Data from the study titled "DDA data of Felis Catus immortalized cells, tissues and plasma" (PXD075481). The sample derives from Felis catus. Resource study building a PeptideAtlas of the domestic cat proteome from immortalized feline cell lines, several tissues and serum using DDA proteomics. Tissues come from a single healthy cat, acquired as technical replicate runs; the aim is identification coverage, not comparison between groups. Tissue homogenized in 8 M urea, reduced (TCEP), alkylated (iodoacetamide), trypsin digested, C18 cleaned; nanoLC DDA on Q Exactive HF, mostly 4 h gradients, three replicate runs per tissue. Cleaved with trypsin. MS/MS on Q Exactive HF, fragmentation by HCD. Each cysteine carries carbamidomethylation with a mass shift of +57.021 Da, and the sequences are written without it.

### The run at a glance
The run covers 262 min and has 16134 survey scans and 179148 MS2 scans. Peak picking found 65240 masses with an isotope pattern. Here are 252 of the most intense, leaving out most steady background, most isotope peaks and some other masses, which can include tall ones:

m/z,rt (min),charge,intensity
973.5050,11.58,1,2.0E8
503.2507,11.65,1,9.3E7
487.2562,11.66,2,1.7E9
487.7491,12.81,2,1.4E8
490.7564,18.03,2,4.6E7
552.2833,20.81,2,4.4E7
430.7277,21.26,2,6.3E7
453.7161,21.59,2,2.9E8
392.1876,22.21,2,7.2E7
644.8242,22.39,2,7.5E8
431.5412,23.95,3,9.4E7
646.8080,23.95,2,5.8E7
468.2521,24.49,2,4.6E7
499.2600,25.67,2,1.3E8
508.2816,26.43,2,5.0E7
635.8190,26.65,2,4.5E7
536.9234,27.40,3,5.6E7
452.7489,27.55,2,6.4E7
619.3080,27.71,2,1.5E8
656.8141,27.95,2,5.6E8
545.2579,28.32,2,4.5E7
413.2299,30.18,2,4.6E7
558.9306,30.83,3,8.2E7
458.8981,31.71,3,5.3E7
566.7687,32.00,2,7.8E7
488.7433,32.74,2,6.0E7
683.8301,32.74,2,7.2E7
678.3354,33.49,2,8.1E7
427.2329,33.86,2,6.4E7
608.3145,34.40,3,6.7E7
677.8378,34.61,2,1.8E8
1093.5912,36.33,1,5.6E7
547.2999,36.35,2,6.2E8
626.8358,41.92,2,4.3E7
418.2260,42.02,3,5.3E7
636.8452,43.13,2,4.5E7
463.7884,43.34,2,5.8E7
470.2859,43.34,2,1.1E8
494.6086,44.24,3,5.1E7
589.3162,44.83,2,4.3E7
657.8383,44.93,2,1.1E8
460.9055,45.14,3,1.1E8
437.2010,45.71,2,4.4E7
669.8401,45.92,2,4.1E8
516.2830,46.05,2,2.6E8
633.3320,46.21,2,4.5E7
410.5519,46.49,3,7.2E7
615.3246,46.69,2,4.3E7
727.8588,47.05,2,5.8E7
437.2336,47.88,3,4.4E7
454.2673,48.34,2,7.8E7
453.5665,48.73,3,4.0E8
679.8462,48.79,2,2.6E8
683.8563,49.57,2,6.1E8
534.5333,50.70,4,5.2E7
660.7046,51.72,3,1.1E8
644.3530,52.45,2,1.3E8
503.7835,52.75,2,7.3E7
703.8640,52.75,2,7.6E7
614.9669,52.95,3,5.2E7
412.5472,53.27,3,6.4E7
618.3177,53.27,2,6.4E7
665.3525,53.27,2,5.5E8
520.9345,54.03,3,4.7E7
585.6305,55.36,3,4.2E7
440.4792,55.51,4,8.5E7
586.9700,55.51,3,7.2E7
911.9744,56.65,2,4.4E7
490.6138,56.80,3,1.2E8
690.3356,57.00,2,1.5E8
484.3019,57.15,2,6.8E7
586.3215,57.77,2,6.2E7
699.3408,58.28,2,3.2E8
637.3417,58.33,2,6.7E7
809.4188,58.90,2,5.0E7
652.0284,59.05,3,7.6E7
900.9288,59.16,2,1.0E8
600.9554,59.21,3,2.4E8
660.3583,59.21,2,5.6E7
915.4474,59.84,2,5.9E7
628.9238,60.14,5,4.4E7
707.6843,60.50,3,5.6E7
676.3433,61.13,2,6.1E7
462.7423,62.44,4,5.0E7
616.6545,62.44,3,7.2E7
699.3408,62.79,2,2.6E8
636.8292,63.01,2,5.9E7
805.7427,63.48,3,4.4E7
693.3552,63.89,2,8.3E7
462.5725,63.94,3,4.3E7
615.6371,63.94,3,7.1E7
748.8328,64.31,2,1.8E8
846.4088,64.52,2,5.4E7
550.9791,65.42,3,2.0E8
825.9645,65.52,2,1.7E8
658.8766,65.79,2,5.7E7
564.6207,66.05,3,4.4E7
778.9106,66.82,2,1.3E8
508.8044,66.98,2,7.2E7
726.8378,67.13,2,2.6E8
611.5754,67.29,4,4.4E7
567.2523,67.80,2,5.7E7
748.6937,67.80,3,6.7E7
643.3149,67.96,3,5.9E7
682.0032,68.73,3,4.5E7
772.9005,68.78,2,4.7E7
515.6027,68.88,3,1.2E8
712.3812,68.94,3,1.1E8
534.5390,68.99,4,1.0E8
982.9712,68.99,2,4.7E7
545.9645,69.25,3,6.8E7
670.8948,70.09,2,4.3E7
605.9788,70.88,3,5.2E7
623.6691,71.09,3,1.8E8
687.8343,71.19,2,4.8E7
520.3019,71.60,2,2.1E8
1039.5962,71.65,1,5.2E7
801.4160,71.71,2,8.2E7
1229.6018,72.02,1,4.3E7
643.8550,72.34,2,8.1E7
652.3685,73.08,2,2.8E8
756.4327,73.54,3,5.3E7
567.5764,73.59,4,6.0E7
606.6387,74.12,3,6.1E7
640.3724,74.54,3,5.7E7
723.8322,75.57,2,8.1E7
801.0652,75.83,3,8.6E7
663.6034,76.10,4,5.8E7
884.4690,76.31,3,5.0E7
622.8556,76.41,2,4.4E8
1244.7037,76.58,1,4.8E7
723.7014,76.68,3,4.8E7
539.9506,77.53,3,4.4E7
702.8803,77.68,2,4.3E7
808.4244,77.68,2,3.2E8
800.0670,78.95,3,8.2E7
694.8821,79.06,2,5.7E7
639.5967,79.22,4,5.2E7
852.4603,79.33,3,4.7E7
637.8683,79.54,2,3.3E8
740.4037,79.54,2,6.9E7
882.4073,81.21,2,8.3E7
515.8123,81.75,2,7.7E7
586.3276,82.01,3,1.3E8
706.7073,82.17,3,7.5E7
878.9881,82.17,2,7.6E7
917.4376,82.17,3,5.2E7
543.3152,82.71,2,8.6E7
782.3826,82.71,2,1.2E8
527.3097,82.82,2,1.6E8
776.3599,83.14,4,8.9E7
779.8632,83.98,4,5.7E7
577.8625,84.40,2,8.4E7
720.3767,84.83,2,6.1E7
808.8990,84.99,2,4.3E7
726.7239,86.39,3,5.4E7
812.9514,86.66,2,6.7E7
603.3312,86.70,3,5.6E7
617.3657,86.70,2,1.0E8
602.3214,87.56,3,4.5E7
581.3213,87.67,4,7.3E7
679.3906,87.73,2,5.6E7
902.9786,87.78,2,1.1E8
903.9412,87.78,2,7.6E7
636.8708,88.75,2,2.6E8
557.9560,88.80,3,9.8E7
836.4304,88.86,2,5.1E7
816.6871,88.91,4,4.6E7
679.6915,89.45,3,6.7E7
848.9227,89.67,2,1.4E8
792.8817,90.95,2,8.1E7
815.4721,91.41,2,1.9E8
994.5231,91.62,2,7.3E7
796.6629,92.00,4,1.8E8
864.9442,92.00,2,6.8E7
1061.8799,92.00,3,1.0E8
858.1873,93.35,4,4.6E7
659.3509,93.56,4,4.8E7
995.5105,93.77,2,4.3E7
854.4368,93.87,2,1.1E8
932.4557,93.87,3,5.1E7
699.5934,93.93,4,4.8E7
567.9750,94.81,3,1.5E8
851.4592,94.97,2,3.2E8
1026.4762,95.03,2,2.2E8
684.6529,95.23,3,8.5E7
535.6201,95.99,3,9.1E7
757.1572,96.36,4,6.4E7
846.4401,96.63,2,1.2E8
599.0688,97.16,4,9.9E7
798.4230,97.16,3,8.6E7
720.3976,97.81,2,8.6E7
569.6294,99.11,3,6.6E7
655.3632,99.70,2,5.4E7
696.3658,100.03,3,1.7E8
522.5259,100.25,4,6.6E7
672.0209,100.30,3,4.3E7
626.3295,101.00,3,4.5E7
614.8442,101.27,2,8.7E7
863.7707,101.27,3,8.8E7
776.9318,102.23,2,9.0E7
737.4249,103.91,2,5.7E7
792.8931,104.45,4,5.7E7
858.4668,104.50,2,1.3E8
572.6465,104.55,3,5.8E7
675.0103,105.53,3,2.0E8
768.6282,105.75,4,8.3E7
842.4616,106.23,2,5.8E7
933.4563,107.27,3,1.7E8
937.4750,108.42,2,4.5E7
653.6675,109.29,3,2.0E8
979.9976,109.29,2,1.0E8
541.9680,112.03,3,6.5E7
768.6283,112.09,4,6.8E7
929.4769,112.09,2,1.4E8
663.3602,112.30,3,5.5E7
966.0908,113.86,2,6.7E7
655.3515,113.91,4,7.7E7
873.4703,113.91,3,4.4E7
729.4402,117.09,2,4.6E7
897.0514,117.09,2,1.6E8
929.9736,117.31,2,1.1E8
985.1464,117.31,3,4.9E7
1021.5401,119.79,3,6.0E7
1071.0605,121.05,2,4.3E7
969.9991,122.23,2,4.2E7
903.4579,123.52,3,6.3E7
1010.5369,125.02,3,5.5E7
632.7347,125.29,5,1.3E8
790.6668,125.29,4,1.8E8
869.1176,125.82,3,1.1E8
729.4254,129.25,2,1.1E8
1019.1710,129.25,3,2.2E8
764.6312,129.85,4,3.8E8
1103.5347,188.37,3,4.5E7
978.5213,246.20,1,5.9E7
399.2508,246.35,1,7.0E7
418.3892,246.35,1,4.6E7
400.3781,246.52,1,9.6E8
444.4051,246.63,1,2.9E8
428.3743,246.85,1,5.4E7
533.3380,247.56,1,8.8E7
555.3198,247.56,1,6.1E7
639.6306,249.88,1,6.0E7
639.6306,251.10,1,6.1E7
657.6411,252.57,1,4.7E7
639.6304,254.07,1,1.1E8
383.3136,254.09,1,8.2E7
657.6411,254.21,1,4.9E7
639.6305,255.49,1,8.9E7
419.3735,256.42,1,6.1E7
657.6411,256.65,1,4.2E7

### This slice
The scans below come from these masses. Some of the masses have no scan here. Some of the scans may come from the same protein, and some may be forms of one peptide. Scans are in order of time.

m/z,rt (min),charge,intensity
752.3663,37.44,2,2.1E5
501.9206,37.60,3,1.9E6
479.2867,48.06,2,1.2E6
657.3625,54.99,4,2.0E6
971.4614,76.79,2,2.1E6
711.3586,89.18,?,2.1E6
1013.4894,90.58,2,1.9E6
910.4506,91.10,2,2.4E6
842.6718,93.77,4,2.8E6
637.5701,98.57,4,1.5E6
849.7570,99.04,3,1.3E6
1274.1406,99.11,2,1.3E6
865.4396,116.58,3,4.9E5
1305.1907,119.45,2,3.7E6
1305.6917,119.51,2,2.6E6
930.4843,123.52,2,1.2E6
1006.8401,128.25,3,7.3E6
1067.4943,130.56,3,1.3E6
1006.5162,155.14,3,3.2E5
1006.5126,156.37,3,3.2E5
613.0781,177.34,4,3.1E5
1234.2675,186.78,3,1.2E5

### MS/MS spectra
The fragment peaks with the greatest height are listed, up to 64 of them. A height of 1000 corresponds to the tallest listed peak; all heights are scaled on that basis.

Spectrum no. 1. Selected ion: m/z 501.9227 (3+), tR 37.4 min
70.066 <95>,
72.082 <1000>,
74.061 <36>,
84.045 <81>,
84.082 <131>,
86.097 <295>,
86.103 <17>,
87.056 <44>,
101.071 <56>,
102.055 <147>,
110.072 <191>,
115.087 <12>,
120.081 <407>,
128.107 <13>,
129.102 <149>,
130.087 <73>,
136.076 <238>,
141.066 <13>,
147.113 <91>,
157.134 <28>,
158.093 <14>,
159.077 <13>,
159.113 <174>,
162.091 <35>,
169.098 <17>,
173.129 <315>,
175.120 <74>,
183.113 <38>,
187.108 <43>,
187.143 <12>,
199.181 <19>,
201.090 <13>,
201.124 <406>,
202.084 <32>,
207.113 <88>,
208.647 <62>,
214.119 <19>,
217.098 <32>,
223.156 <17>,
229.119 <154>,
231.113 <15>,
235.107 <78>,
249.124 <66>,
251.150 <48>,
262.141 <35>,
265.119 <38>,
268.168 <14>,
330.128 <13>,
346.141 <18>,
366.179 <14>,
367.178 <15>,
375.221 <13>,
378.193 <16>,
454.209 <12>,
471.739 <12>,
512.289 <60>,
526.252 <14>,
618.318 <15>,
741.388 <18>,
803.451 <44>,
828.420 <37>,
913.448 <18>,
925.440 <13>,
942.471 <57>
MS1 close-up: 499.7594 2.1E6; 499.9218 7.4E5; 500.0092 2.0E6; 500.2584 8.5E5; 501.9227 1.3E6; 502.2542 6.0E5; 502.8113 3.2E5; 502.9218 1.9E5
Sequence: VEFSVNSTQHLDK
P(correct): 99%
Other contenders: -
Protein: NIF3-like protein 1 (NIF3L1, A0ABI7ZZB8)
Fragment ions:
imm. V 72.08
y(1)^2 74.06
imm. E-18 84.05
imm. K-17 84.08
imm. L/I 86.10
imm. N 87.06
imm. Q 101.07
imm. E 102.06
imm. H 110.07
imm. F 120.08
y(1)-18 129.10
y(1)-17 130.09
y(1) 147.11
internal SV-28 159.11
internal SV-18 169.10
internal SV 187.11
a(2) 201.12
internal NS 202.08
internal FS-28 207.11
internal VN 214.12
internal FS-18 217.10
internal HL-28 223.16
b(2) 229.12
internal FS 235.11
internal HL 251.15
y(2) 262.14
internal HLD 366.18
y(3) 375.22
internal STQH 454.21
y(8)^2 471.74
y(4) 512.29
y(6) 741.39
y(7) 828.42
y(8)-17 925.44
y(8) 942.47

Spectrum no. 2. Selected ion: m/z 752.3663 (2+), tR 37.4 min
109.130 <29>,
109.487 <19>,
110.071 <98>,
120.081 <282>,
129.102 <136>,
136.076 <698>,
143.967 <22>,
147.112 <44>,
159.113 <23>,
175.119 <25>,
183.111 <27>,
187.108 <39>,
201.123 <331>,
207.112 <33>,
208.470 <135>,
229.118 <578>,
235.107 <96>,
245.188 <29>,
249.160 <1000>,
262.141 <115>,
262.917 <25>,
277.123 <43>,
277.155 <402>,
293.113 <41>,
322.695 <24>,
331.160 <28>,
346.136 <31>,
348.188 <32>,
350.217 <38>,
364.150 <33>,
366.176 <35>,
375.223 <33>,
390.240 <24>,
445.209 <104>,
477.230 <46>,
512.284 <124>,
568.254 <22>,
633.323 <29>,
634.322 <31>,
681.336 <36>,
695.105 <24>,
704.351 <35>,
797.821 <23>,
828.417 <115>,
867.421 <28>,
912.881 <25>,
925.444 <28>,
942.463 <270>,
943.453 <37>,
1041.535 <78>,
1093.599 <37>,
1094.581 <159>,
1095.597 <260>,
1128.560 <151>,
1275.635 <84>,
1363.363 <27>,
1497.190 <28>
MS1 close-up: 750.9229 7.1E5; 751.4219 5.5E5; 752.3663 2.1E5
The same neutral mass as scan 1, in a different charge state and at about the same time. The peaks in common include that scan's b(2), y(1), y(2), y(3), y(4), y(7) and y(8).
Sequence: VEFSVNSTQHLDK
P(correct): 99%
Other contenders: -
Protein: NIF3-like protein 1 (NIF3L1, A0ABI7ZZB8)
Fragment ions:
imm. H 110.07
imm. F 120.08
y(1)-18 129.10
y(1) 147.11
a(2) 201.12
b(2) 229.12
y(2) 262.14
a(3) 348.19
internal EFS 364.15
internal HLD 366.18
y(3) 375.22
b(4)-18 445.21
y(4) 512.28
y(7) 828.42
y(8)-17 925.44
y(8) 942.46
y(9) 1041.54
y(10) 1128.56
y(11) 1275.64

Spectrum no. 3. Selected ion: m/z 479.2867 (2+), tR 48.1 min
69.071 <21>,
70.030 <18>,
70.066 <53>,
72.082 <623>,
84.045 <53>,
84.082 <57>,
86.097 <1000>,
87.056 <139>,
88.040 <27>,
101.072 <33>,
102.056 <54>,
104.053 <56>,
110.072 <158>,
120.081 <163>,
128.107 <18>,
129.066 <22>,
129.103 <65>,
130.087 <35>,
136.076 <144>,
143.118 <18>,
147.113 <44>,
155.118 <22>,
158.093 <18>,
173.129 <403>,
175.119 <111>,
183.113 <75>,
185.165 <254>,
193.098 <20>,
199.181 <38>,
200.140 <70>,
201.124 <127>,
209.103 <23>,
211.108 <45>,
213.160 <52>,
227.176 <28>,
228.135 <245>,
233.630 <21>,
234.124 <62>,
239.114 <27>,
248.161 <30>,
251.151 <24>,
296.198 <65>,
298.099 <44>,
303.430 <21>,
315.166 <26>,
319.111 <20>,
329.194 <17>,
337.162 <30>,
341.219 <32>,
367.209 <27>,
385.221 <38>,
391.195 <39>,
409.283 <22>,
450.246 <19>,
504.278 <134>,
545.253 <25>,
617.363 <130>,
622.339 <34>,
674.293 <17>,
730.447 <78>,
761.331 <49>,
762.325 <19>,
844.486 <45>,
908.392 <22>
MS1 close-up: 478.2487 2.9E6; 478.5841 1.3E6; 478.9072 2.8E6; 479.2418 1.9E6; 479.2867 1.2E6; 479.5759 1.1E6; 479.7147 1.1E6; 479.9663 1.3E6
Sequence: INIILSER
P(correct): 99%
Other contenders: -
Protein: NIF3-like protein 1 (NIF3L1, A0ABI7ZZB8)
Fragment ions:
imm. E-18 84.05
imm. L/I 86.10
imm. N 87.06
imm. E 102.06
y(1)-17 158.09
y(1) 175.12
a(2) 200.14
b(2)-17 211.11
b(2) 228.14
b(3) 341.22
y(3) 391.20
y(4) 504.28
y(5) 617.36
y(6) 730.45
y(7) 844.49
Further peaks fit a co-eluting peptide: VLSLNFSECHTK [z=3] - y(1) 147.11, b(2) 213.16, y(2) 248.16, y(3) 385.22, y(4) 545.25, y(5) 674.29, y(6) 761.33, y(7) 908.39

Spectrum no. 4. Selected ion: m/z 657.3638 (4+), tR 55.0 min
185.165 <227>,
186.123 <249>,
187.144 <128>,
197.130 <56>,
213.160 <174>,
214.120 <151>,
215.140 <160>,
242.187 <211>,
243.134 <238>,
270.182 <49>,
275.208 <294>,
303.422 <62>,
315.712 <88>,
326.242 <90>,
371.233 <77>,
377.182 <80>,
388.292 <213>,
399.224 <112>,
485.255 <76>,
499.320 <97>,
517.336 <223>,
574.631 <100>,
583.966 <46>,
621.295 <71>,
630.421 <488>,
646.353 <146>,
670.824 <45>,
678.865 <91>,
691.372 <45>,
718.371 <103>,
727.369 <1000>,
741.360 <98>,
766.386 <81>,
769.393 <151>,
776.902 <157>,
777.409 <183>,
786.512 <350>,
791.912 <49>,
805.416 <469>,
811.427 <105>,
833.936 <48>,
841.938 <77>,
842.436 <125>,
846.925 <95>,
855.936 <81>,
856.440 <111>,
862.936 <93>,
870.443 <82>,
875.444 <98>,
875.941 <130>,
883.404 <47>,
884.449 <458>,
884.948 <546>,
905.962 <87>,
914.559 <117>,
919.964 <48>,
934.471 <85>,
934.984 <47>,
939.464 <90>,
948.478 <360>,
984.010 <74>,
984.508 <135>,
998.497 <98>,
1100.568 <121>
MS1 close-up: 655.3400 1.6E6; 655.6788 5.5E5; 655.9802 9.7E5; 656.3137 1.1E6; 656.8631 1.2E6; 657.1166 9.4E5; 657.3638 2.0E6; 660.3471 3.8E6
Sequence: IVSRPEELREEDVGTGAGVLEIKK picked at isotope +2
P(correct): 99%
Other contenders: -
Protein: T-complex protein 1 subunit gamma (CCT3, A0ABI7XF76)
Fragment ions:
a(2) 185.17
b(2) 213.16
internal EL-28 215.14
internal IK 242.19
internal EL 243.13
internal GVL 270.18
y(2) 275.21
y(5)^2 315.71
y(3) 388.29
internal GVLE 399.22
b(12)^3 485.26
y(4)-18 499.32
y(4) 517.34
y(5) 630.42
y(19)^3 691.37
b(12)-18^2 718.37
b(12)^2 727.37
b(13)^2 776.90
b(13)^2 iso1 777.41
y(7) 786.51
b(14)^2 805.42
b(7) 811.43
b(15)-18^2 846.93
b(15)^2 855.94
b(15)^2 iso1 856.44
b(16)-18^2 875.44
b(16)-17^2 875.94
b(16)^2 884.45
b(16)^2 iso1 884.95
y(9) 914.56
b(17)^2 919.96
b(18)-18^2 939.46
b(18)^2 948.48

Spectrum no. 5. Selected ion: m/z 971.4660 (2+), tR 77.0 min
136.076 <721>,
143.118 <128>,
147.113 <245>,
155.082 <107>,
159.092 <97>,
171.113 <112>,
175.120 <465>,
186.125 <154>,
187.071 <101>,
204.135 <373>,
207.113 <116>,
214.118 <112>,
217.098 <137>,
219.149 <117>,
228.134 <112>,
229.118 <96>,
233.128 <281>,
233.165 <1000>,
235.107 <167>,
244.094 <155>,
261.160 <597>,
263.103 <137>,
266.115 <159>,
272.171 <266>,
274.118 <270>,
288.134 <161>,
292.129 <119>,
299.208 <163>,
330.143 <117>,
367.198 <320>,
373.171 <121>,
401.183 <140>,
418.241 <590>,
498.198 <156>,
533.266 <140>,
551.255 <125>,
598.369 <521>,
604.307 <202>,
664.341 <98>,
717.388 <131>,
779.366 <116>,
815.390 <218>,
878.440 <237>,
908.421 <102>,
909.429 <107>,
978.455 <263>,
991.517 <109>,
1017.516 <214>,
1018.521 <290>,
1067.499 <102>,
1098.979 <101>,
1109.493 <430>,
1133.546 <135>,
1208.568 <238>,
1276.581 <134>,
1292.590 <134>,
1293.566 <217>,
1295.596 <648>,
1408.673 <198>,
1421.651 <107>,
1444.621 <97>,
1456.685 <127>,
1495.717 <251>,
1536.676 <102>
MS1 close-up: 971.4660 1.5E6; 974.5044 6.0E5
Sequence: EGPYSISVMYGEEEVPR
P(correct): 99%
Other contenders: -
Protein: Calponin-homology (CH) domain-containing protein (FLNA, A0ABI7VSR4)
Fragment ions:
imm. Y 136.08
y(1) 175.12
b(2) 187.07
b(3)-18 266.12
y(2) 272.17
y(7) 815.39
y(8) 978.46
y(9) 1109.49
y(10) 1208.57
y(11) 1295.60
y(12) 1408.67
y(13) 1495.72

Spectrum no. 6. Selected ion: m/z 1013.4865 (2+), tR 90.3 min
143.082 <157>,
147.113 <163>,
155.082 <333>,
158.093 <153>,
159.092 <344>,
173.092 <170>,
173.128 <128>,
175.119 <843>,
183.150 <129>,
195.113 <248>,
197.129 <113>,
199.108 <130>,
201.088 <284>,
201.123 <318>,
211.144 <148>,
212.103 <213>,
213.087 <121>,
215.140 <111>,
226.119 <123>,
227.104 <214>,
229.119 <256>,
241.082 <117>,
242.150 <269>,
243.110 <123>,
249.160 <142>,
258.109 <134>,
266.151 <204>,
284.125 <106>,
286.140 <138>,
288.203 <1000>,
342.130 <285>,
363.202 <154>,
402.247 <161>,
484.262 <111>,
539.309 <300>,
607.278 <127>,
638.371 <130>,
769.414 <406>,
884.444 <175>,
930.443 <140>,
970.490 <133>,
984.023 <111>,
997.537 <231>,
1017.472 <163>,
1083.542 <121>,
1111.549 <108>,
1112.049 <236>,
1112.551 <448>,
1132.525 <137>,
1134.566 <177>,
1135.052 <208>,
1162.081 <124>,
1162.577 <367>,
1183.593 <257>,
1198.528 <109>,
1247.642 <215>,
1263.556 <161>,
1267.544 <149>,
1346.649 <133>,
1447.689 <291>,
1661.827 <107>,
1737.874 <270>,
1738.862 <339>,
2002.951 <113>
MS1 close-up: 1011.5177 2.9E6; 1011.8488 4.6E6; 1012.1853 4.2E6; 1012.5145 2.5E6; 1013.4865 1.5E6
Sequence: FFGNLAIMDSPQQICER
P(correct): 90%
Other contenders: -
Protein: 26S proteasome non-ATPase regulatory subunit 5 (PSMD5, A0ABI7X074)
Fragment ions:
y(1)-17 158.09
y(1) 175.12
y(7) 930.44
y(8) 1017.47
y(9) 1132.53
y(10) 1263.56
y(12) 1447.69

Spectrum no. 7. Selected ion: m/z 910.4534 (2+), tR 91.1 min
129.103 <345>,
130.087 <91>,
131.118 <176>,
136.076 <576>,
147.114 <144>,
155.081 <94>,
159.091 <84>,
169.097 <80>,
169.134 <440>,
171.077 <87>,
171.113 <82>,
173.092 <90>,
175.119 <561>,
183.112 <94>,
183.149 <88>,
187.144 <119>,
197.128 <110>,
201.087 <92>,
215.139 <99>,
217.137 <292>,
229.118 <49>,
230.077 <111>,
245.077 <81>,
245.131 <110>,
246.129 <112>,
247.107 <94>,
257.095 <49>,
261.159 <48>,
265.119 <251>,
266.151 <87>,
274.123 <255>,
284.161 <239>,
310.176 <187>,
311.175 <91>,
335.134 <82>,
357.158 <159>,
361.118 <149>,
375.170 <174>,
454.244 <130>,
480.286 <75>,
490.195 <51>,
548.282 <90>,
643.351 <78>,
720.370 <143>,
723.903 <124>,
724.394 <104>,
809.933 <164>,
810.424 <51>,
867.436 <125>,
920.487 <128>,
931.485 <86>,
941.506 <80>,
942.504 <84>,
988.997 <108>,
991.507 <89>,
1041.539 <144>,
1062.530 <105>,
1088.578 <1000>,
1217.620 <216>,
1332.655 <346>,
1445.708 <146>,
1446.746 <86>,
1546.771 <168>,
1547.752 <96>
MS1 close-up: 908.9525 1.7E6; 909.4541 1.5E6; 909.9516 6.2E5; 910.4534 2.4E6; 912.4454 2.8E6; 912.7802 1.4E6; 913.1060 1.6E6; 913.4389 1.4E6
Sequence: LCTLDEPASLATMIER
P(correct): 99%
Other contenders: -
Protein: NIF3-like protein 1 (NIF3L1, A0ABI7ZZB8)
Fragment ions:
y(1) 175.12
a(2) 246.13
b(2) 274.12
b(3)-18 357.16
b(3) 375.17
internal CTLD 490.20
y(4) 548.28
y(6) 720.37
y(8) 920.49
y(10) 1088.58
y(11) 1217.62
y(12) 1332.66
y(13) 1445.71
y(14) 1546.77

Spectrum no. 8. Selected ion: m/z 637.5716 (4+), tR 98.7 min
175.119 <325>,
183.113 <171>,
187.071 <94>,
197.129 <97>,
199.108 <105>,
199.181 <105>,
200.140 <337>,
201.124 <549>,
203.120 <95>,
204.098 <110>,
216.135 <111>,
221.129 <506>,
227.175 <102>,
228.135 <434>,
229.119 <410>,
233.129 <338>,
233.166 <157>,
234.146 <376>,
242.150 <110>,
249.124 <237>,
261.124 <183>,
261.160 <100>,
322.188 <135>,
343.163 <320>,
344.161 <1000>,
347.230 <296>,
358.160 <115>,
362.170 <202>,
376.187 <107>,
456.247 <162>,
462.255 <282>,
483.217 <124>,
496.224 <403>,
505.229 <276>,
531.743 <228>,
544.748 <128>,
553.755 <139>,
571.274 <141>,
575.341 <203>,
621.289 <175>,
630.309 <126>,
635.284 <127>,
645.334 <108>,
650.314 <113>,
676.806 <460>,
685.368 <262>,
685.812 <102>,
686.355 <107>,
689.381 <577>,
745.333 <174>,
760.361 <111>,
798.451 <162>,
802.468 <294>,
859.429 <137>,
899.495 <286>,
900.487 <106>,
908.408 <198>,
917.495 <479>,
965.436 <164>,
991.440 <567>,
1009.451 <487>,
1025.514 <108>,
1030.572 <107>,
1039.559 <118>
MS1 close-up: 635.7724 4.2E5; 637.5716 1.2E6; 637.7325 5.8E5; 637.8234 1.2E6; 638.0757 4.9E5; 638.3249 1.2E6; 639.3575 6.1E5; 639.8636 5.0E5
Sequence: NLQHHDYTPYTFLDLNLDLSK
P(correct): 99%
Other contenders: -
Protein: NADH dehydrogenase [ubiquinone] flavoprotein 3, mitochondrial (NDUFV3, A0ABI7ZLT0)
Fragment ions:
internal LS-18 183.11
internal TP 199.11
a(2) 200.14
internal LS 201.12
y(2)-18 216.14
internal TF-28 221.13
b(2) 228.14
internal LD 229.12
internal PY-28 233.13
internal FL-28 233.17
y(2) 234.15
internal LQ 242.15
internal TF 249.12
internal PY 261.12
internal FL 261.16
internal DLN 343.16
internal YTP-18 344.16
y(3) 347.23
internal YTP 362.17
internal FLD 376.19
internal LDLN 456.25
y(4) 462.26
b(8)-18^2 496.22
b(8)^2 505.23
b(9)-18^2 544.75
b(9)^2 553.76
y(5) 575.34
b(5) 630.31
b(10)^2 635.28
b(11)-18^2 676.81
b(11)^2 685.81
y(6) 689.38
b(6) 745.33
y(7) 802.47
y(8)-18 899.50
b(7) 908.41
y(8) 917.50
b(8)-18 991.44
b(8) 1009.45
y(9) 1030.57

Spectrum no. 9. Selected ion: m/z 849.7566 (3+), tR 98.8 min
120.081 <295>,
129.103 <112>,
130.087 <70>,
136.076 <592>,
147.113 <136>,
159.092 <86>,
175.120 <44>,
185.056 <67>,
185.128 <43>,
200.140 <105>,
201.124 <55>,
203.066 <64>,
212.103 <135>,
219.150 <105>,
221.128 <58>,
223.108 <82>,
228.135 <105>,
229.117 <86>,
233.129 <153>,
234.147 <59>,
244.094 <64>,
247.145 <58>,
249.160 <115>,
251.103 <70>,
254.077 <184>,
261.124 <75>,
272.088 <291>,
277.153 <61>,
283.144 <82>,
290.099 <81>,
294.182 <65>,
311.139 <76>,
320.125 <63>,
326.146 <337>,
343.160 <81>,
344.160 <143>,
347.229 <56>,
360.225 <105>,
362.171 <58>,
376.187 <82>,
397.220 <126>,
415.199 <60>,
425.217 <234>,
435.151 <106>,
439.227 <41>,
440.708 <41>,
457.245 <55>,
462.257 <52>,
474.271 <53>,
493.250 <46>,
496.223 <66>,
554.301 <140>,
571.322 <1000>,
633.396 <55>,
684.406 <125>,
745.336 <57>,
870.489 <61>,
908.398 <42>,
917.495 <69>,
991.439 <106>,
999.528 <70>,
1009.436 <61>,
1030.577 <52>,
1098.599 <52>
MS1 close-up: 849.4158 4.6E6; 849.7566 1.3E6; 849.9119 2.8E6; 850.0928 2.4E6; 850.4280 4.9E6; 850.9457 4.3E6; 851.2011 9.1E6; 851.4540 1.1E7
The same neutral mass as scan 8, in a different charge state and at about the same time. Shared peaks include scan 8's b(6), b(7), b(8), y(2), y(3), y(4), y(8) and y(9).
Sequence: NLQHHDYTPYTFLDLNLDLSK
P(correct): 99%
Other contenders: -
Protein: NADH dehydrogenase [ubiquinone] flavoprotein 3, mitochondrial (NDUFV3, A0ABI7ZLT0)
Fragment ions:
imm. F 120.08
y(1)-18 129.10
y(1)-17 130.09
imm. Y 136.08
y(1) 147.11
a(2) 200.14
b(2) 228.14
y(2) 234.15
internal DLN 343.16
internal YTP-18 344.16
y(3) 347.23
internal YTP 362.17
internal FLD 376.19
y(4) 462.26
b(4) 493.25
b(8)-18^2 496.22
b(6) 745.34
b(7) 908.40
y(8) 917.50
b(8)-18 991.44
b(8) 1009.44
y(9) 1030.58

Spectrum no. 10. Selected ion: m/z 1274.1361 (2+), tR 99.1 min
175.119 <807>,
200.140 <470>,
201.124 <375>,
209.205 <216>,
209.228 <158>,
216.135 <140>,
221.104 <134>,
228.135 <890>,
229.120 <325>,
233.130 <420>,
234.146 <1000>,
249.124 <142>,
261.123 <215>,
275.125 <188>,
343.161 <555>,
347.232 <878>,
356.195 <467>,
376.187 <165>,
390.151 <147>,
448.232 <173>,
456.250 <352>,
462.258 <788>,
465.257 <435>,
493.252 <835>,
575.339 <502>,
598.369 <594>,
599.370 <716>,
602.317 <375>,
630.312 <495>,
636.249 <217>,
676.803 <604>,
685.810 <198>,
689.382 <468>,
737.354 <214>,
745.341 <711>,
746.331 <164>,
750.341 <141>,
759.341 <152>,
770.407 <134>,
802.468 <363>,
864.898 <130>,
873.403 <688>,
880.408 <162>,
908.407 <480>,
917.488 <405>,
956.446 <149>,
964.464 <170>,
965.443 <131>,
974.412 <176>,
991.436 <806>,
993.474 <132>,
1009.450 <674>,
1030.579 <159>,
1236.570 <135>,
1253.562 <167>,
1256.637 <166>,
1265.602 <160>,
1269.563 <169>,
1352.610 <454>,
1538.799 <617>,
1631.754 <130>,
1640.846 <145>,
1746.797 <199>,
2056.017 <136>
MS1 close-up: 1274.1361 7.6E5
The same neutral mass as scan 8, in a different charge state and at about the same time. Shared peaks include that scan's y(2), y(3), y(4), y(5), y(6), y(7), y(8) and y(9).
Sequence: NLQHHDYTPYTFLDLNLDLSK
P(correct): 99%
Other contenders: -
Protein: NADH dehydrogenase [ubiquinone] flavoprotein 3, mitochondrial (NDUFV3, A0ABI7ZLT0)
Fragment ions:
a(2) 200.14
internal LS 201.12
y(2)-18 216.14
b(2) 228.14
internal LD 229.12
internal PY-28 233.13
y(2) 234.15
internal TF 249.12
internal PY 261.12
internal HH 275.13
internal DLN 343.16
y(3) 347.23
b(3) 356.20
internal FLD 376.19
internal HHD 390.15
y(4) 462.26
a(4) 465.26
b(4) 493.25
y(5) 575.34
a(5) 602.32
b(5) 630.31
b(11)-18^2 676.80
b(11)^2 685.81
y(6) 689.38
internal PYTFLD 737.35
b(6) 745.34
b(12)-18^2 750.34
b(12)^2 759.34
y(7) 802.47
b(14)-17^2 864.90
b(14)^2 873.40
a(7) 880.41
b(7) 908.41
y(8) 917.49
b(8)-18 991.44
b(8) 1009.45
y(9) 1030.58
precursor-17^2 1265.60
b(10) 1269.56
b(11)-18 1352.61
y(13) 1538.80

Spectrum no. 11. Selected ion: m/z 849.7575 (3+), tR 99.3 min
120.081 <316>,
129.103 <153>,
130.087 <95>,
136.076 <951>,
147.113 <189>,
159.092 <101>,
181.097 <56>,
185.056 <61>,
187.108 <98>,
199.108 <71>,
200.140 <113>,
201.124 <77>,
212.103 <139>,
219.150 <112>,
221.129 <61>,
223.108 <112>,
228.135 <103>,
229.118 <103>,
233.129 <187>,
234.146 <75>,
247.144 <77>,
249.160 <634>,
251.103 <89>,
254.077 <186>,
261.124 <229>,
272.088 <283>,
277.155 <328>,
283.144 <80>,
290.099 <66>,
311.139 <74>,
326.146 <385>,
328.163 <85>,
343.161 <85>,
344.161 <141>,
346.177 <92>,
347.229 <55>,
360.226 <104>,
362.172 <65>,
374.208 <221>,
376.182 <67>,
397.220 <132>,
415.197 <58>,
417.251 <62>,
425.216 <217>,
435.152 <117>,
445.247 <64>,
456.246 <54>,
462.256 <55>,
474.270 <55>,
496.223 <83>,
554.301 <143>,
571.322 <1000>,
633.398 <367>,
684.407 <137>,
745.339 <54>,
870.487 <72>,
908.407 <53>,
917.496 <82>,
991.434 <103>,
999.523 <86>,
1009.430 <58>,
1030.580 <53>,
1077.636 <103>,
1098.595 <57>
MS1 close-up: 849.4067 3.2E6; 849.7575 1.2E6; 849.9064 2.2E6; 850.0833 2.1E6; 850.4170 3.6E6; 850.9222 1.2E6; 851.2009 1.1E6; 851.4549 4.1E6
The same precursor as scan 9 and at about the same time. Recurring here: scan 9's b(6), b(7), y(1), y(2), y(3), y(4), y(8) and y(9).
Sequence: NLQHHDYTPYTFLDLNLDLSK
P(correct): 99%
Other contenders: -
Protein: NADH dehydrogenase [ubiquinone] flavoprotein 3, mitochondrial (NDUFV3, A0ABI7ZLT0)
Fragment ions:
imm. F 120.08
y(1)-18 129.10
y(1)-17 130.09
imm. Y 136.08
y(1) 147.11
a(2) 200.14
b(2) 228.14
y(2) 234.15
internal DLN 343.16
internal YTP-18 344.16
y(3) 347.23
internal YTP 362.17
internal LDLN 456.25
y(4) 462.26
b(8)-18^2 496.22
b(6) 745.34
b(7) 908.41
y(8) 917.50
b(8)-18 991.43
y(9) 1030.58

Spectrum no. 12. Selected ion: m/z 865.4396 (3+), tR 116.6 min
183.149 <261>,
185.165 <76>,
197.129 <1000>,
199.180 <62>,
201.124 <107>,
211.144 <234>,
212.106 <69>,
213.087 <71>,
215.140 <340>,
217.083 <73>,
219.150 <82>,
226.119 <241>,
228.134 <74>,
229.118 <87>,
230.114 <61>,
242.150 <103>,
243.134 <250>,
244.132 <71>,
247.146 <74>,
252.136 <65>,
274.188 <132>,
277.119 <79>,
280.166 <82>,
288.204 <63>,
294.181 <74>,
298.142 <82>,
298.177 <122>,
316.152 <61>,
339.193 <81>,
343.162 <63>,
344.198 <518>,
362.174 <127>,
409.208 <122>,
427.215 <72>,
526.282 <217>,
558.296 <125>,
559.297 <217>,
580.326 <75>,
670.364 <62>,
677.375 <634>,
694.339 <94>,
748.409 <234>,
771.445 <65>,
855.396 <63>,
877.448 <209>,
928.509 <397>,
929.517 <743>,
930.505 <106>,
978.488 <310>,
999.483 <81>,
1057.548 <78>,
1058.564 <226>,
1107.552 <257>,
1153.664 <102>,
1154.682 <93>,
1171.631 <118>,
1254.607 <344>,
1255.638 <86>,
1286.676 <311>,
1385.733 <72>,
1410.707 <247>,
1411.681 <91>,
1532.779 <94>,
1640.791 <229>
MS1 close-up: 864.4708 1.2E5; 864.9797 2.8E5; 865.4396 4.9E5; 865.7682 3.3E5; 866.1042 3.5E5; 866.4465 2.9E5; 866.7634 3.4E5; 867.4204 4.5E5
Sequence: VPVHDVTDASKVKCSGPGLSPGMVR picked at isotope +1
P(correct): 60%
Other contenders: VTPVEGSEIGSETLSVSSSRDSTLR picked at isotope +1 (10%)
Protein: Calponin-homology (CH) domain-containing protein (FLNA, A0ABI7VSR4), if the peptide is right
Fragment ions, assuming the first:
b(2) 197.13
y(2) 274.19
y(11) 1057.55

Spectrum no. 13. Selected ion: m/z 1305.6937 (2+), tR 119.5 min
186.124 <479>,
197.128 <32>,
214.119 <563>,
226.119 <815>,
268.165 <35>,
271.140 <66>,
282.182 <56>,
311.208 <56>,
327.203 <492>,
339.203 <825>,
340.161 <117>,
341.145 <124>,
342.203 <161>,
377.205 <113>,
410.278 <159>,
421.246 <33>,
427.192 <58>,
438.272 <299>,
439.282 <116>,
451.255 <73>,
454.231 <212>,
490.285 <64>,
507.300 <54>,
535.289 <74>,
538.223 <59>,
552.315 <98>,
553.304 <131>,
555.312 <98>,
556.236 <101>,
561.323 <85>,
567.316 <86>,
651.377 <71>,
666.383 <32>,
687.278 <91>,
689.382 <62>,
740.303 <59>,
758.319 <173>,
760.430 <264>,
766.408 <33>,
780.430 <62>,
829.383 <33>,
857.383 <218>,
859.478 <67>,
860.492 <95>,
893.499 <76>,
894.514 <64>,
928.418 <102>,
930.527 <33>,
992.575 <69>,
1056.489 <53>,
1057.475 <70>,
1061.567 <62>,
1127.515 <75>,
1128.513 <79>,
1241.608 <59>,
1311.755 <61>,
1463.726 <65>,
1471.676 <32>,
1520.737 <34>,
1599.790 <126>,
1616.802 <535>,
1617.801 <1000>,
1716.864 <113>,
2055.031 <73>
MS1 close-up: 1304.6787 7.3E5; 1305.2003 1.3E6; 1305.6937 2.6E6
Sequence: NVLLDPQLVPGGGASEMAVAQALTEK picked at isotope +2
P(correct): 99%
Other contenders: -
Protein: T-complex protein 1 subunit gamma (CCT3, A0ABI7XF76)
Fragment ions:
a(2) 186.12
b(2) 214.12
internal AQA 271.14
b(3) 327.20
internal PQL 339.20
internal PGGGA 340.16
internal DPQ 341.15
internal LLD 342.20
y(3) 377.21
internal PGGGAS 427.19
internal PQLV 438.27
internal LDPQ 454.23
y(4) 490.29
b(5) 555.31
y(5) 561.32
y(6) 689.38
y(7) 760.43
b(7) 780.43
y(8) 859.48
b(8) 893.50
y(9) 930.53
b(9) 992.58
y(10) 1061.57
y(17)-17 1599.79
y(17) 1616.80
y(17) iso1 1617.80

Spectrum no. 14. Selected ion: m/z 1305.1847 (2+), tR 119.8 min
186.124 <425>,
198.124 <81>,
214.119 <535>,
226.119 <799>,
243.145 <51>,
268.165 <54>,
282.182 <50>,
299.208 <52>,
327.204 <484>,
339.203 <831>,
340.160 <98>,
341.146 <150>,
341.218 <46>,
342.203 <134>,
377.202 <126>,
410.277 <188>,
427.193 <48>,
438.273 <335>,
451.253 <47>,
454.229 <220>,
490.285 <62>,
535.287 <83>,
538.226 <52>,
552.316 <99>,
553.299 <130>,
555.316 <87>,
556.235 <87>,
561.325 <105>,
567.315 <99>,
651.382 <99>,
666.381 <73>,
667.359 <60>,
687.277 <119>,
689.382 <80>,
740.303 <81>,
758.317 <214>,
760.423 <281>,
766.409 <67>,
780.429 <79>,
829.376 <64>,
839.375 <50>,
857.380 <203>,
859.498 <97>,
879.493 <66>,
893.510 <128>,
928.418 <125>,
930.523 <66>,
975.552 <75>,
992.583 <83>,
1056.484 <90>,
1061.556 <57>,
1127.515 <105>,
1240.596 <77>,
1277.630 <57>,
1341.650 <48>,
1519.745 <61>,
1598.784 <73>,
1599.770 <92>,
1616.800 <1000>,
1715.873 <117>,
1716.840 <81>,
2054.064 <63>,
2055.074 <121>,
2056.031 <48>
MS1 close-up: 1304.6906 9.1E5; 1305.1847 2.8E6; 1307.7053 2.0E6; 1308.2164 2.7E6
Sequence: NVLLDPQLVPGGGASEMAVAQALTEK picked at isotope +1
P(correct): 99%
Other contenders: -
Protein: T-complex protein 1 subunit gamma (CCT3, A0ABI7XF76)
Fragment ions:
a(2) 186.12
internal PQ-28 198.12
b(2) 214.12
internal PQ 226.12
a(3) 299.21
b(3) 327.20
internal PQL 339.20
internal PGGGA 340.16
internal DPQ 341.15
internal QLV 341.22
internal LLD 342.20
y(3) 377.20
internal PGGGAS 427.19
internal PQLV 438.27
internal LDPQ 454.23
y(4) 490.29
b(5) 555.32
y(5) 561.33
y(6) 689.38
y(7) 760.42
b(7) 780.43
y(8) 859.50
b(8) 893.51
y(9) 930.52
b(9)-17 975.55
b(9) 992.58
y(10) 1061.56
y(12) 1277.63
y(16) 1519.75
y(17)-18 1598.78
y(17)-17 1599.77
y(17) 1616.80
y(18) 1715.87
y(21) 2054.06
y(21) iso1 2055.07

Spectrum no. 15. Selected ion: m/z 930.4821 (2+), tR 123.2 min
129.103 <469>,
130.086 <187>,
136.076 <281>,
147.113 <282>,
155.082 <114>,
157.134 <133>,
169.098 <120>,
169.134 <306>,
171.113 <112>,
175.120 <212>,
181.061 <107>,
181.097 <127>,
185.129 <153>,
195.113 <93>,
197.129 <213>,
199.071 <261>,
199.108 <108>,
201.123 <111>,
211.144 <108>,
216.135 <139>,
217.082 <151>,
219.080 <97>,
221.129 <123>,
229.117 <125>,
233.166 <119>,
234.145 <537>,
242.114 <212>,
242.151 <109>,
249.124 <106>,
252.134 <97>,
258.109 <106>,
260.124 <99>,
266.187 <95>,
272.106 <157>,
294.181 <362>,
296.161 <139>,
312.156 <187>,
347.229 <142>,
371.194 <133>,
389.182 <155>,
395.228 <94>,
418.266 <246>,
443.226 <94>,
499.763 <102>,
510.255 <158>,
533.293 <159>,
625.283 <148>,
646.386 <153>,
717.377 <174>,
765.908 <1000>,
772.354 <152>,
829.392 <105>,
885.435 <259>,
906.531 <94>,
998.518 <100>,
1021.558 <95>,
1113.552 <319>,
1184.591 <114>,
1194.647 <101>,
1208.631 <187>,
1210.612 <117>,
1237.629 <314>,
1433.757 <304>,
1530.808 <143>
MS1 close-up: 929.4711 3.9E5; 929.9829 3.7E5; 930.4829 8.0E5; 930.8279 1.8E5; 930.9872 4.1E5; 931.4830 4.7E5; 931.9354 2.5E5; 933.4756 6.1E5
Sequence: ESLPPVTDDFLLDALSK
P(correct): 99%
Other contenders: -
Protein: Calpastatin (CAST, A0ABI7WUM1)
Fragment ions:
y(1)-18 129.10
y(1)-17 130.09
y(1) 147.11
b(2)-18 199.07
y(2)-18 216.14
b(2) 217.08
y(2) 234.15
internal PPV 294.18
b(3)-18 312.16
y(3) 347.23
internal SLPP 395.23
y(4) 418.27
internal PPVTD 510.26
y(5) 533.29
internal PPVTDD 625.28
y(13)^2 717.38
y(14)^2 765.91
y(8) 906.53
y(9) 1021.56
y(11) 1237.63
y(13) 1433.76
y(14) 1530.81

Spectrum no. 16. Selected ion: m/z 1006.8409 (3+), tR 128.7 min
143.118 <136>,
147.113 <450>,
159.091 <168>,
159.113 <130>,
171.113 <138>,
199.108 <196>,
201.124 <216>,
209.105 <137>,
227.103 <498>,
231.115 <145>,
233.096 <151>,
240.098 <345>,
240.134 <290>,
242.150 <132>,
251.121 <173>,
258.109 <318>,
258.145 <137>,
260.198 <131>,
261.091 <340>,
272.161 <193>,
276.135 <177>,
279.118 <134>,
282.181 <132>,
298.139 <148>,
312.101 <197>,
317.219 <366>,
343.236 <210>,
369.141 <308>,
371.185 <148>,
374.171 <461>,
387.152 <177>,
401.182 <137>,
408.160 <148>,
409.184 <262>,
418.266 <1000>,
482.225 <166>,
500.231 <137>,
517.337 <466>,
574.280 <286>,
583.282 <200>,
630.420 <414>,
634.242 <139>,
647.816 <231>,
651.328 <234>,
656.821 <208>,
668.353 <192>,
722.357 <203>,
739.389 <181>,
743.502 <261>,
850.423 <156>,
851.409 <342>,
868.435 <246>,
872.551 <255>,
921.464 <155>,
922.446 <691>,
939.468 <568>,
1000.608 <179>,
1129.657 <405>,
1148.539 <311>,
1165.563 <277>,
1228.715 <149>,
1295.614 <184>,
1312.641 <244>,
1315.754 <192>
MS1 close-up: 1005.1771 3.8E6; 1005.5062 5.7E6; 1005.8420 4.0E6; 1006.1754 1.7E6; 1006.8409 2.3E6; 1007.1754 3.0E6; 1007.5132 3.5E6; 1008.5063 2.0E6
Sequence: QFAAIHAEAPEFMEMSVEQEILVTGIK
P(correct): 99%
Other contenders: -
Protein: ATP synthase subunit beta (ATP5F1B, A0ABI7XJT4)
Fragment ions:
internal GI-28 143.12
y(1) 147.11
y(3)^2 159.11
internal GI 171.11
internal PE-28 199.11
y(4)-17^2 201.12
internal HA 209.11
internal PE 227.10
internal ME-28 233.10
internal EQ-18 240.10
internal VTG-18 240.13
internal FM-28 251.12
internal EQ 258.11
internal VTG 258.15
y(2) 260.20
internal ME 261.09
internal TGI 272.16
b(2) 276.14
internal FM 279.12
internal EAP 298.14
y(3) 317.22
internal EQE-18 369.14
internal PEF 374.17
internal EQE 387.15
b(4)-17 401.18
internal EFM 408.16
internal HAEA 409.18
y(4) 418.27
y(5) 517.34
b(11)-18^2 574.28
b(11)^2 583.28
y(6) 630.42
b(12)-18^2 647.82
b(6)-17 651.33
b(12)^2 656.82
b(6) 668.35
b(7)-17 722.36
b(7) 739.39
y(7) 743.50
b(8)-18 850.42
b(8)-17 851.41
b(8) 868.44
y(8) 872.55
b(9)-18 921.46
b(9)-17 922.45
b(9) 939.47
y(9) 1000.61
y(10) 1129.66
b(11)-17 1148.54
b(11) 1165.56
y(11) 1228.72
b(12)-17 1295.61
b(12) 1312.64
y(12) 1315.75

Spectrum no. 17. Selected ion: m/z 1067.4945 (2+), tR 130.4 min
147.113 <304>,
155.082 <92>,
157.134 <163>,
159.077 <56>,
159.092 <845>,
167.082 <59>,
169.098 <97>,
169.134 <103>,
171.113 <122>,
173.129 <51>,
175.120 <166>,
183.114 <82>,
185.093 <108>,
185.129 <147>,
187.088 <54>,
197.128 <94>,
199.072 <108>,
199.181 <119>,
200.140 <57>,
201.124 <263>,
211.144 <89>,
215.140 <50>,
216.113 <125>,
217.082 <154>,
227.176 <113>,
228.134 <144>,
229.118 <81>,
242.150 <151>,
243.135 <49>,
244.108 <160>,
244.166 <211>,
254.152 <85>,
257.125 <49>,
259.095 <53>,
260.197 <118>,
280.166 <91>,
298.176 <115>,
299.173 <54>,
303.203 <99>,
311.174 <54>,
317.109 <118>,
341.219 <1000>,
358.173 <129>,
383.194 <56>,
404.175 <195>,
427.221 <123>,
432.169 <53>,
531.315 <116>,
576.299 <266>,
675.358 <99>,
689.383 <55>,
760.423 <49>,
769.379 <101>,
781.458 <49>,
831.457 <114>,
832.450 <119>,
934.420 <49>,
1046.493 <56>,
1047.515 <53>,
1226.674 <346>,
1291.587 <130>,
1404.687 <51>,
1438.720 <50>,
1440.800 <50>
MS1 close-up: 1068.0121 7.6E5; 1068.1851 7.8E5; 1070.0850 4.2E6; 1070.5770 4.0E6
Sequence: ALSESELIDELSEDFDPPK
P(correct): 90%
Other contenders: -
Protein: Calpastatin (CAST, A0ABI7WUM1)
Fragment ions:
y(1) 147.11
a(2) 157.13
b(2) 185.13
y(2) 244.17
b(3)-18 254.15
y(3) 341.22
b(4)-18 383.19
y(8) 934.42
y(9) 1047.52
y(11) 1291.59
Further peaks fit a co-eluting peptide: GMGWIQFSSEEELQNALQQENHIIDGVK [z=3] - y(3) 303.20, b(4) 432.17, y(5) 531.32, y(7) 781.46

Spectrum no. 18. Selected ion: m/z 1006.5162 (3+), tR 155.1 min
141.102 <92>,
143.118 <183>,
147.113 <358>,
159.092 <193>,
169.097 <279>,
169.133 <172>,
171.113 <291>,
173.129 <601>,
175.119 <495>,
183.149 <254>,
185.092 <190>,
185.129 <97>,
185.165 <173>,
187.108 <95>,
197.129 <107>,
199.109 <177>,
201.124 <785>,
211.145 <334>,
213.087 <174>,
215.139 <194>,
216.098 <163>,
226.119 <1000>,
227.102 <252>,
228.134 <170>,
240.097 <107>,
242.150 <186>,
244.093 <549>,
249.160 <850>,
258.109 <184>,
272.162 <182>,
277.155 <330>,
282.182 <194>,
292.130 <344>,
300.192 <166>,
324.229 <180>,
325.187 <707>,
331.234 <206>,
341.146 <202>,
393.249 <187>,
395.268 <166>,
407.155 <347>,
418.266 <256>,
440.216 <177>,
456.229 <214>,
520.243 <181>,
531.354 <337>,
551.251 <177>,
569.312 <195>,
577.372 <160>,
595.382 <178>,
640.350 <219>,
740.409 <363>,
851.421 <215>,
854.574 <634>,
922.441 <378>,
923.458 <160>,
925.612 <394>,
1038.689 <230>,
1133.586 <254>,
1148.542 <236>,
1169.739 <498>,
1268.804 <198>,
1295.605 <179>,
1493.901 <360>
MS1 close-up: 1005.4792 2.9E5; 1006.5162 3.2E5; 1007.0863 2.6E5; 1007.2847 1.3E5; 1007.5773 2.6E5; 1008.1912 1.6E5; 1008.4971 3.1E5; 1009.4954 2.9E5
Sequence: [Gln->pyro-Glu]-QFAAIHAEAPEFMEM[Oxidation]SVEQEILVTGIK
P(correct): 35%
Other contenders: [Gln->pyro-Glu]-QFAAIHAEAPEFM[Oxidation]EMSVEQEILVTGIK (25%); NEYLFTVVM[Oxidation]EESDRLLLGLRYSPTR (15%)
Protein: ATP synthase subunit beta (ATP5F1B, A0ABI7XJT4), if the peptide is right
Fragment ions, assuming the first:
y(1) 147.11
y(4)-17^2 201.12
y(3)-17 300.19
y(4) 418.27
b(9) 922.44
b(11) 1148.54
b(12) 1295.61
Further peaks fit a co-eluting peptide: IYQDPQVMLAPLISIALK [z=2] - b(2) 277.16, y(3) 331.23, b(4) 520.24, y(5) 531.35, y(8) 854.57, y(9) 925.61, y(10) 1038.69, y(11) 1169.74, y(12) 1268.80

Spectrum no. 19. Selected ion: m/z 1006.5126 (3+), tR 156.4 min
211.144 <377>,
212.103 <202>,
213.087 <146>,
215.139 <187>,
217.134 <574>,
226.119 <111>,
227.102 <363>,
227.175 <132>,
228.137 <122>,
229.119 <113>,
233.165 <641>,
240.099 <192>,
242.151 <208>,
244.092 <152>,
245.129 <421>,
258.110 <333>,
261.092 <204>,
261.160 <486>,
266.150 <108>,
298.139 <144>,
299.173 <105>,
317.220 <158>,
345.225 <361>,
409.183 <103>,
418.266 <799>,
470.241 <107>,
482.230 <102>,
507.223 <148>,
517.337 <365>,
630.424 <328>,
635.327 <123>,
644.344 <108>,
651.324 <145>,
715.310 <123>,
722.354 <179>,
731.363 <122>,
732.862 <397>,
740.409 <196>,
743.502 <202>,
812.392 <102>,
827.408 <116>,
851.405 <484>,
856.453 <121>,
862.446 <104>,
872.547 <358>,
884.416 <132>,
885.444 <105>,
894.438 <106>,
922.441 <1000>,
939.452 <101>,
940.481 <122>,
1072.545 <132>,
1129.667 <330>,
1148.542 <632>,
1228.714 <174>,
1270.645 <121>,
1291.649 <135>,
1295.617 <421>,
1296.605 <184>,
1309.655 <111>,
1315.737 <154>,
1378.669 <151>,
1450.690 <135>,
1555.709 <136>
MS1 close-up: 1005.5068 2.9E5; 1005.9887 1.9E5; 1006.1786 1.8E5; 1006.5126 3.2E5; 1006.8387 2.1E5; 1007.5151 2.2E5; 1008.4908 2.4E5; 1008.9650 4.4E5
Against scan 16, this peptide measures about 0.98 Da lighter. The peaks in common include scan 16's y(4), y(5), y(6), y(7), y(8), y(10), y(11) and y(12).
Sequence: [Gln->pyro-Glu]-QFAAIHAEAPEFMEM[Oxidation]SVEQEILVTGIK
P(correct): 65%
Other contenders: [Gln->pyro-Glu]-QFAAIHAEAPEFM[Oxidation]EMSVEQEILVTGIK (35%)
Protein: ATP synthase subunit beta (ATP5F1B, A0ABI7XJT4)
Fragment ions, assuming the first:
internal EAP 298.14
y(3) 317.22
internal HAEA 409.18
y(4) 418.27
y(5) 517.34
y(6) 630.42
b(6) 651.32
b(7) 722.35
y(7) 743.50
b(8) 851.41
y(8) 872.55
b(9) 922.44
y(10) 1129.67
b(11) 1148.54
y(11) 1228.71
b(12) 1295.62
y(12) 1315.74
b(14) 1555.71

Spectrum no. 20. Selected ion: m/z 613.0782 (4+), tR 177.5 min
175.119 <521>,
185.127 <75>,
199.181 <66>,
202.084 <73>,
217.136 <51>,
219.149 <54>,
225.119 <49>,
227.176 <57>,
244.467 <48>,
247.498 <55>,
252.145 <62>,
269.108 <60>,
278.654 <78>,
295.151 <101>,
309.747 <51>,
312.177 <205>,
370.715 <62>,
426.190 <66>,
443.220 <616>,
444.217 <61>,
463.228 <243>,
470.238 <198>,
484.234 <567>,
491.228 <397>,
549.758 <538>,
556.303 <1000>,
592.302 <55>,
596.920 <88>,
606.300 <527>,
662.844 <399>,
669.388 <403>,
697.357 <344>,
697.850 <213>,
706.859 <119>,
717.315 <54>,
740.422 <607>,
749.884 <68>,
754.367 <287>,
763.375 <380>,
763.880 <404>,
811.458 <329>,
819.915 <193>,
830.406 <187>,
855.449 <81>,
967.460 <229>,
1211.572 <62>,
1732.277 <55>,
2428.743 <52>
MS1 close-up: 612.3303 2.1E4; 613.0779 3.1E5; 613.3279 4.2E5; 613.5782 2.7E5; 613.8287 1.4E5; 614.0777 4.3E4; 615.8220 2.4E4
Sequence: [Gln->pyro-Glu]-QIEHPELHMLLSNLAAILMHR
P(correct): 99%
Other contenders: -
Protein: Tetratricopeptide repeat domain 19 (TTC19, A0ABI7ZL88)
Fragment ions:
y(1) 175.12
internal LA 185.13
internal LL-28 199.18
internal SN 202.08
b(2) 225.12
internal LL 227.18
internal HM 269.11
y(4)^2 278.65
y(2)-17 295.15
y(2) 312.18
y(6)^2 370.72
y(3)-17 426.19
y(3) 443.22
a(4) 463.23
b(8)^2 484.23
b(4) 491.23
b(9)^2 549.76
y(4) 556.30
b(10)^2 606.30
b(11)^2 662.84
y(5) 669.39
b(12)-18^2 697.36
b(12)-17^2 697.85
b(6) 717.32
y(6) 740.42
b(13)-18^2 754.37
b(13)^2 763.38
b(13)^2 iso1 763.88
y(7) 811.46
b(14)^2 819.92
b(7) 830.41
b(15)^2 855.45
b(8) 967.46
b(10) 1211.57

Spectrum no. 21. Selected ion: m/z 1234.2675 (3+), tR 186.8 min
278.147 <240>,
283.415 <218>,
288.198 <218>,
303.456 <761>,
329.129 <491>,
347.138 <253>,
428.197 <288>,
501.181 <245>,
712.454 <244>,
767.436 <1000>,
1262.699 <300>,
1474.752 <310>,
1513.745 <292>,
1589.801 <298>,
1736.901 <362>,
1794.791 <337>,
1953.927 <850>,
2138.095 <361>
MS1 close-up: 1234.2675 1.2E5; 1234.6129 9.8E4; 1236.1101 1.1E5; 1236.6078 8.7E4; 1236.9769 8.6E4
Sequence: GMGTVTFEQAIEAVQAISMFN[Deamidated]GQFLFDRPMHVK
P(correct): 55%
Other contenders: -
Protein: RRM domain-containing protein (MYEF2, A0ABI7X9M1), if the peptide is right
Fragment ions:
b(4)-18 329.13
b(4) 347.14
b(5)-18 428.20
y(6) 767.44
y(12) 1474.75
y(13) 1589.80

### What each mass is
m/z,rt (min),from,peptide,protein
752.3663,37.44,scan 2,VEFSVNSTQHLDK,NIF3L1
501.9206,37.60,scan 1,VEFSVNSTQHLDK,NIF3L1
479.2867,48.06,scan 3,INIILSER,NIF3L1
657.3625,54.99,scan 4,IVSRPEELREEDVGTGAGVLEIKK picked at isotope +2,CCT3
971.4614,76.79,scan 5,EGPYSISVMYGEEEVPR,FLNA
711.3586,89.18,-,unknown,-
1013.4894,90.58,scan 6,FFGNLAIMDSPQQICER,PSMD5
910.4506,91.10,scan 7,LCTLDEPASLATMIER,NIF3L1
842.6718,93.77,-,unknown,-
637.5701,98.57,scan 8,NLQHHDYTPYTFLDLNLDLSK,NDUFV3
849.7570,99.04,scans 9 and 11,NLQHHDYTPYTFLDLNLDLSK,NDUFV3
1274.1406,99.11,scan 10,NLQHHDYTPYTFLDLNLDLSK,NDUFV3
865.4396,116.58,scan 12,VPVHDVTDASKVKCSGPGLSPGMVR picked at isotope +1 (uncertain),"FLNA, if the peptide is right"
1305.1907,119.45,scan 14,NVLLDPQLVPGGGASEMAVAQALTEK picked at isotope +1,CCT3
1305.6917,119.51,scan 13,NVLLDPQLVPGGGASEMAVAQALTEK picked at isotope +2,CCT3
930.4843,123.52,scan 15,ESLPPVTDDFLLDALSK,CAST
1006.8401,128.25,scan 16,QFAAIHAEAPEFMEMSVEQEILVTGIK,ATP5F1B
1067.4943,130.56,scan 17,ALSESELIDELSEDFDPPK,CAST
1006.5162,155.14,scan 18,[Gln->pyro-Glu]-QFAAIHAEAPEFMEM[Oxidation]SVEQEILVTGIK (only a guess),"ATP5F1B, if the peptide is right"
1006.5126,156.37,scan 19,[Gln->pyro-Glu]-QFAAIHAEAPEFMEM[Oxidation]SVEQEILVTGIK (site uncertain),ATP5F1B
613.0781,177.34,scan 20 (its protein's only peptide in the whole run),[Gln->pyro-Glu]-QIEHPELHMLLSNLAAILMHR,TTC19 (rests on one peptide)
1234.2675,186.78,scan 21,GMGTVTFEQAIEAVQAISMFN[Deamidated]GQFLFDRPMHVK (uncertain),"MYEF2, if the peptide is right"

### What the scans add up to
- Scans 1, 2, 3 and 7: 3 peptides of NIF3-like protein 1 (NIF3L1, A0ABI7ZZB8). These scans cover residues 168-180, 252-267 and 361-368 of its 376 residues.
- Scans 4, 13 and 14: 2 peptides of T-complex protein 1 subunit gamma (CCT3, A0ABI7XF76). These scans cover residues 331-354 and 400-425 of its 545 residues.
- Scans 15 and 17: 2 peptides of Calpastatin (CAST, A0ABI7WUM1). These scans cover residues 447-465 and 586-602 of its 799 residues.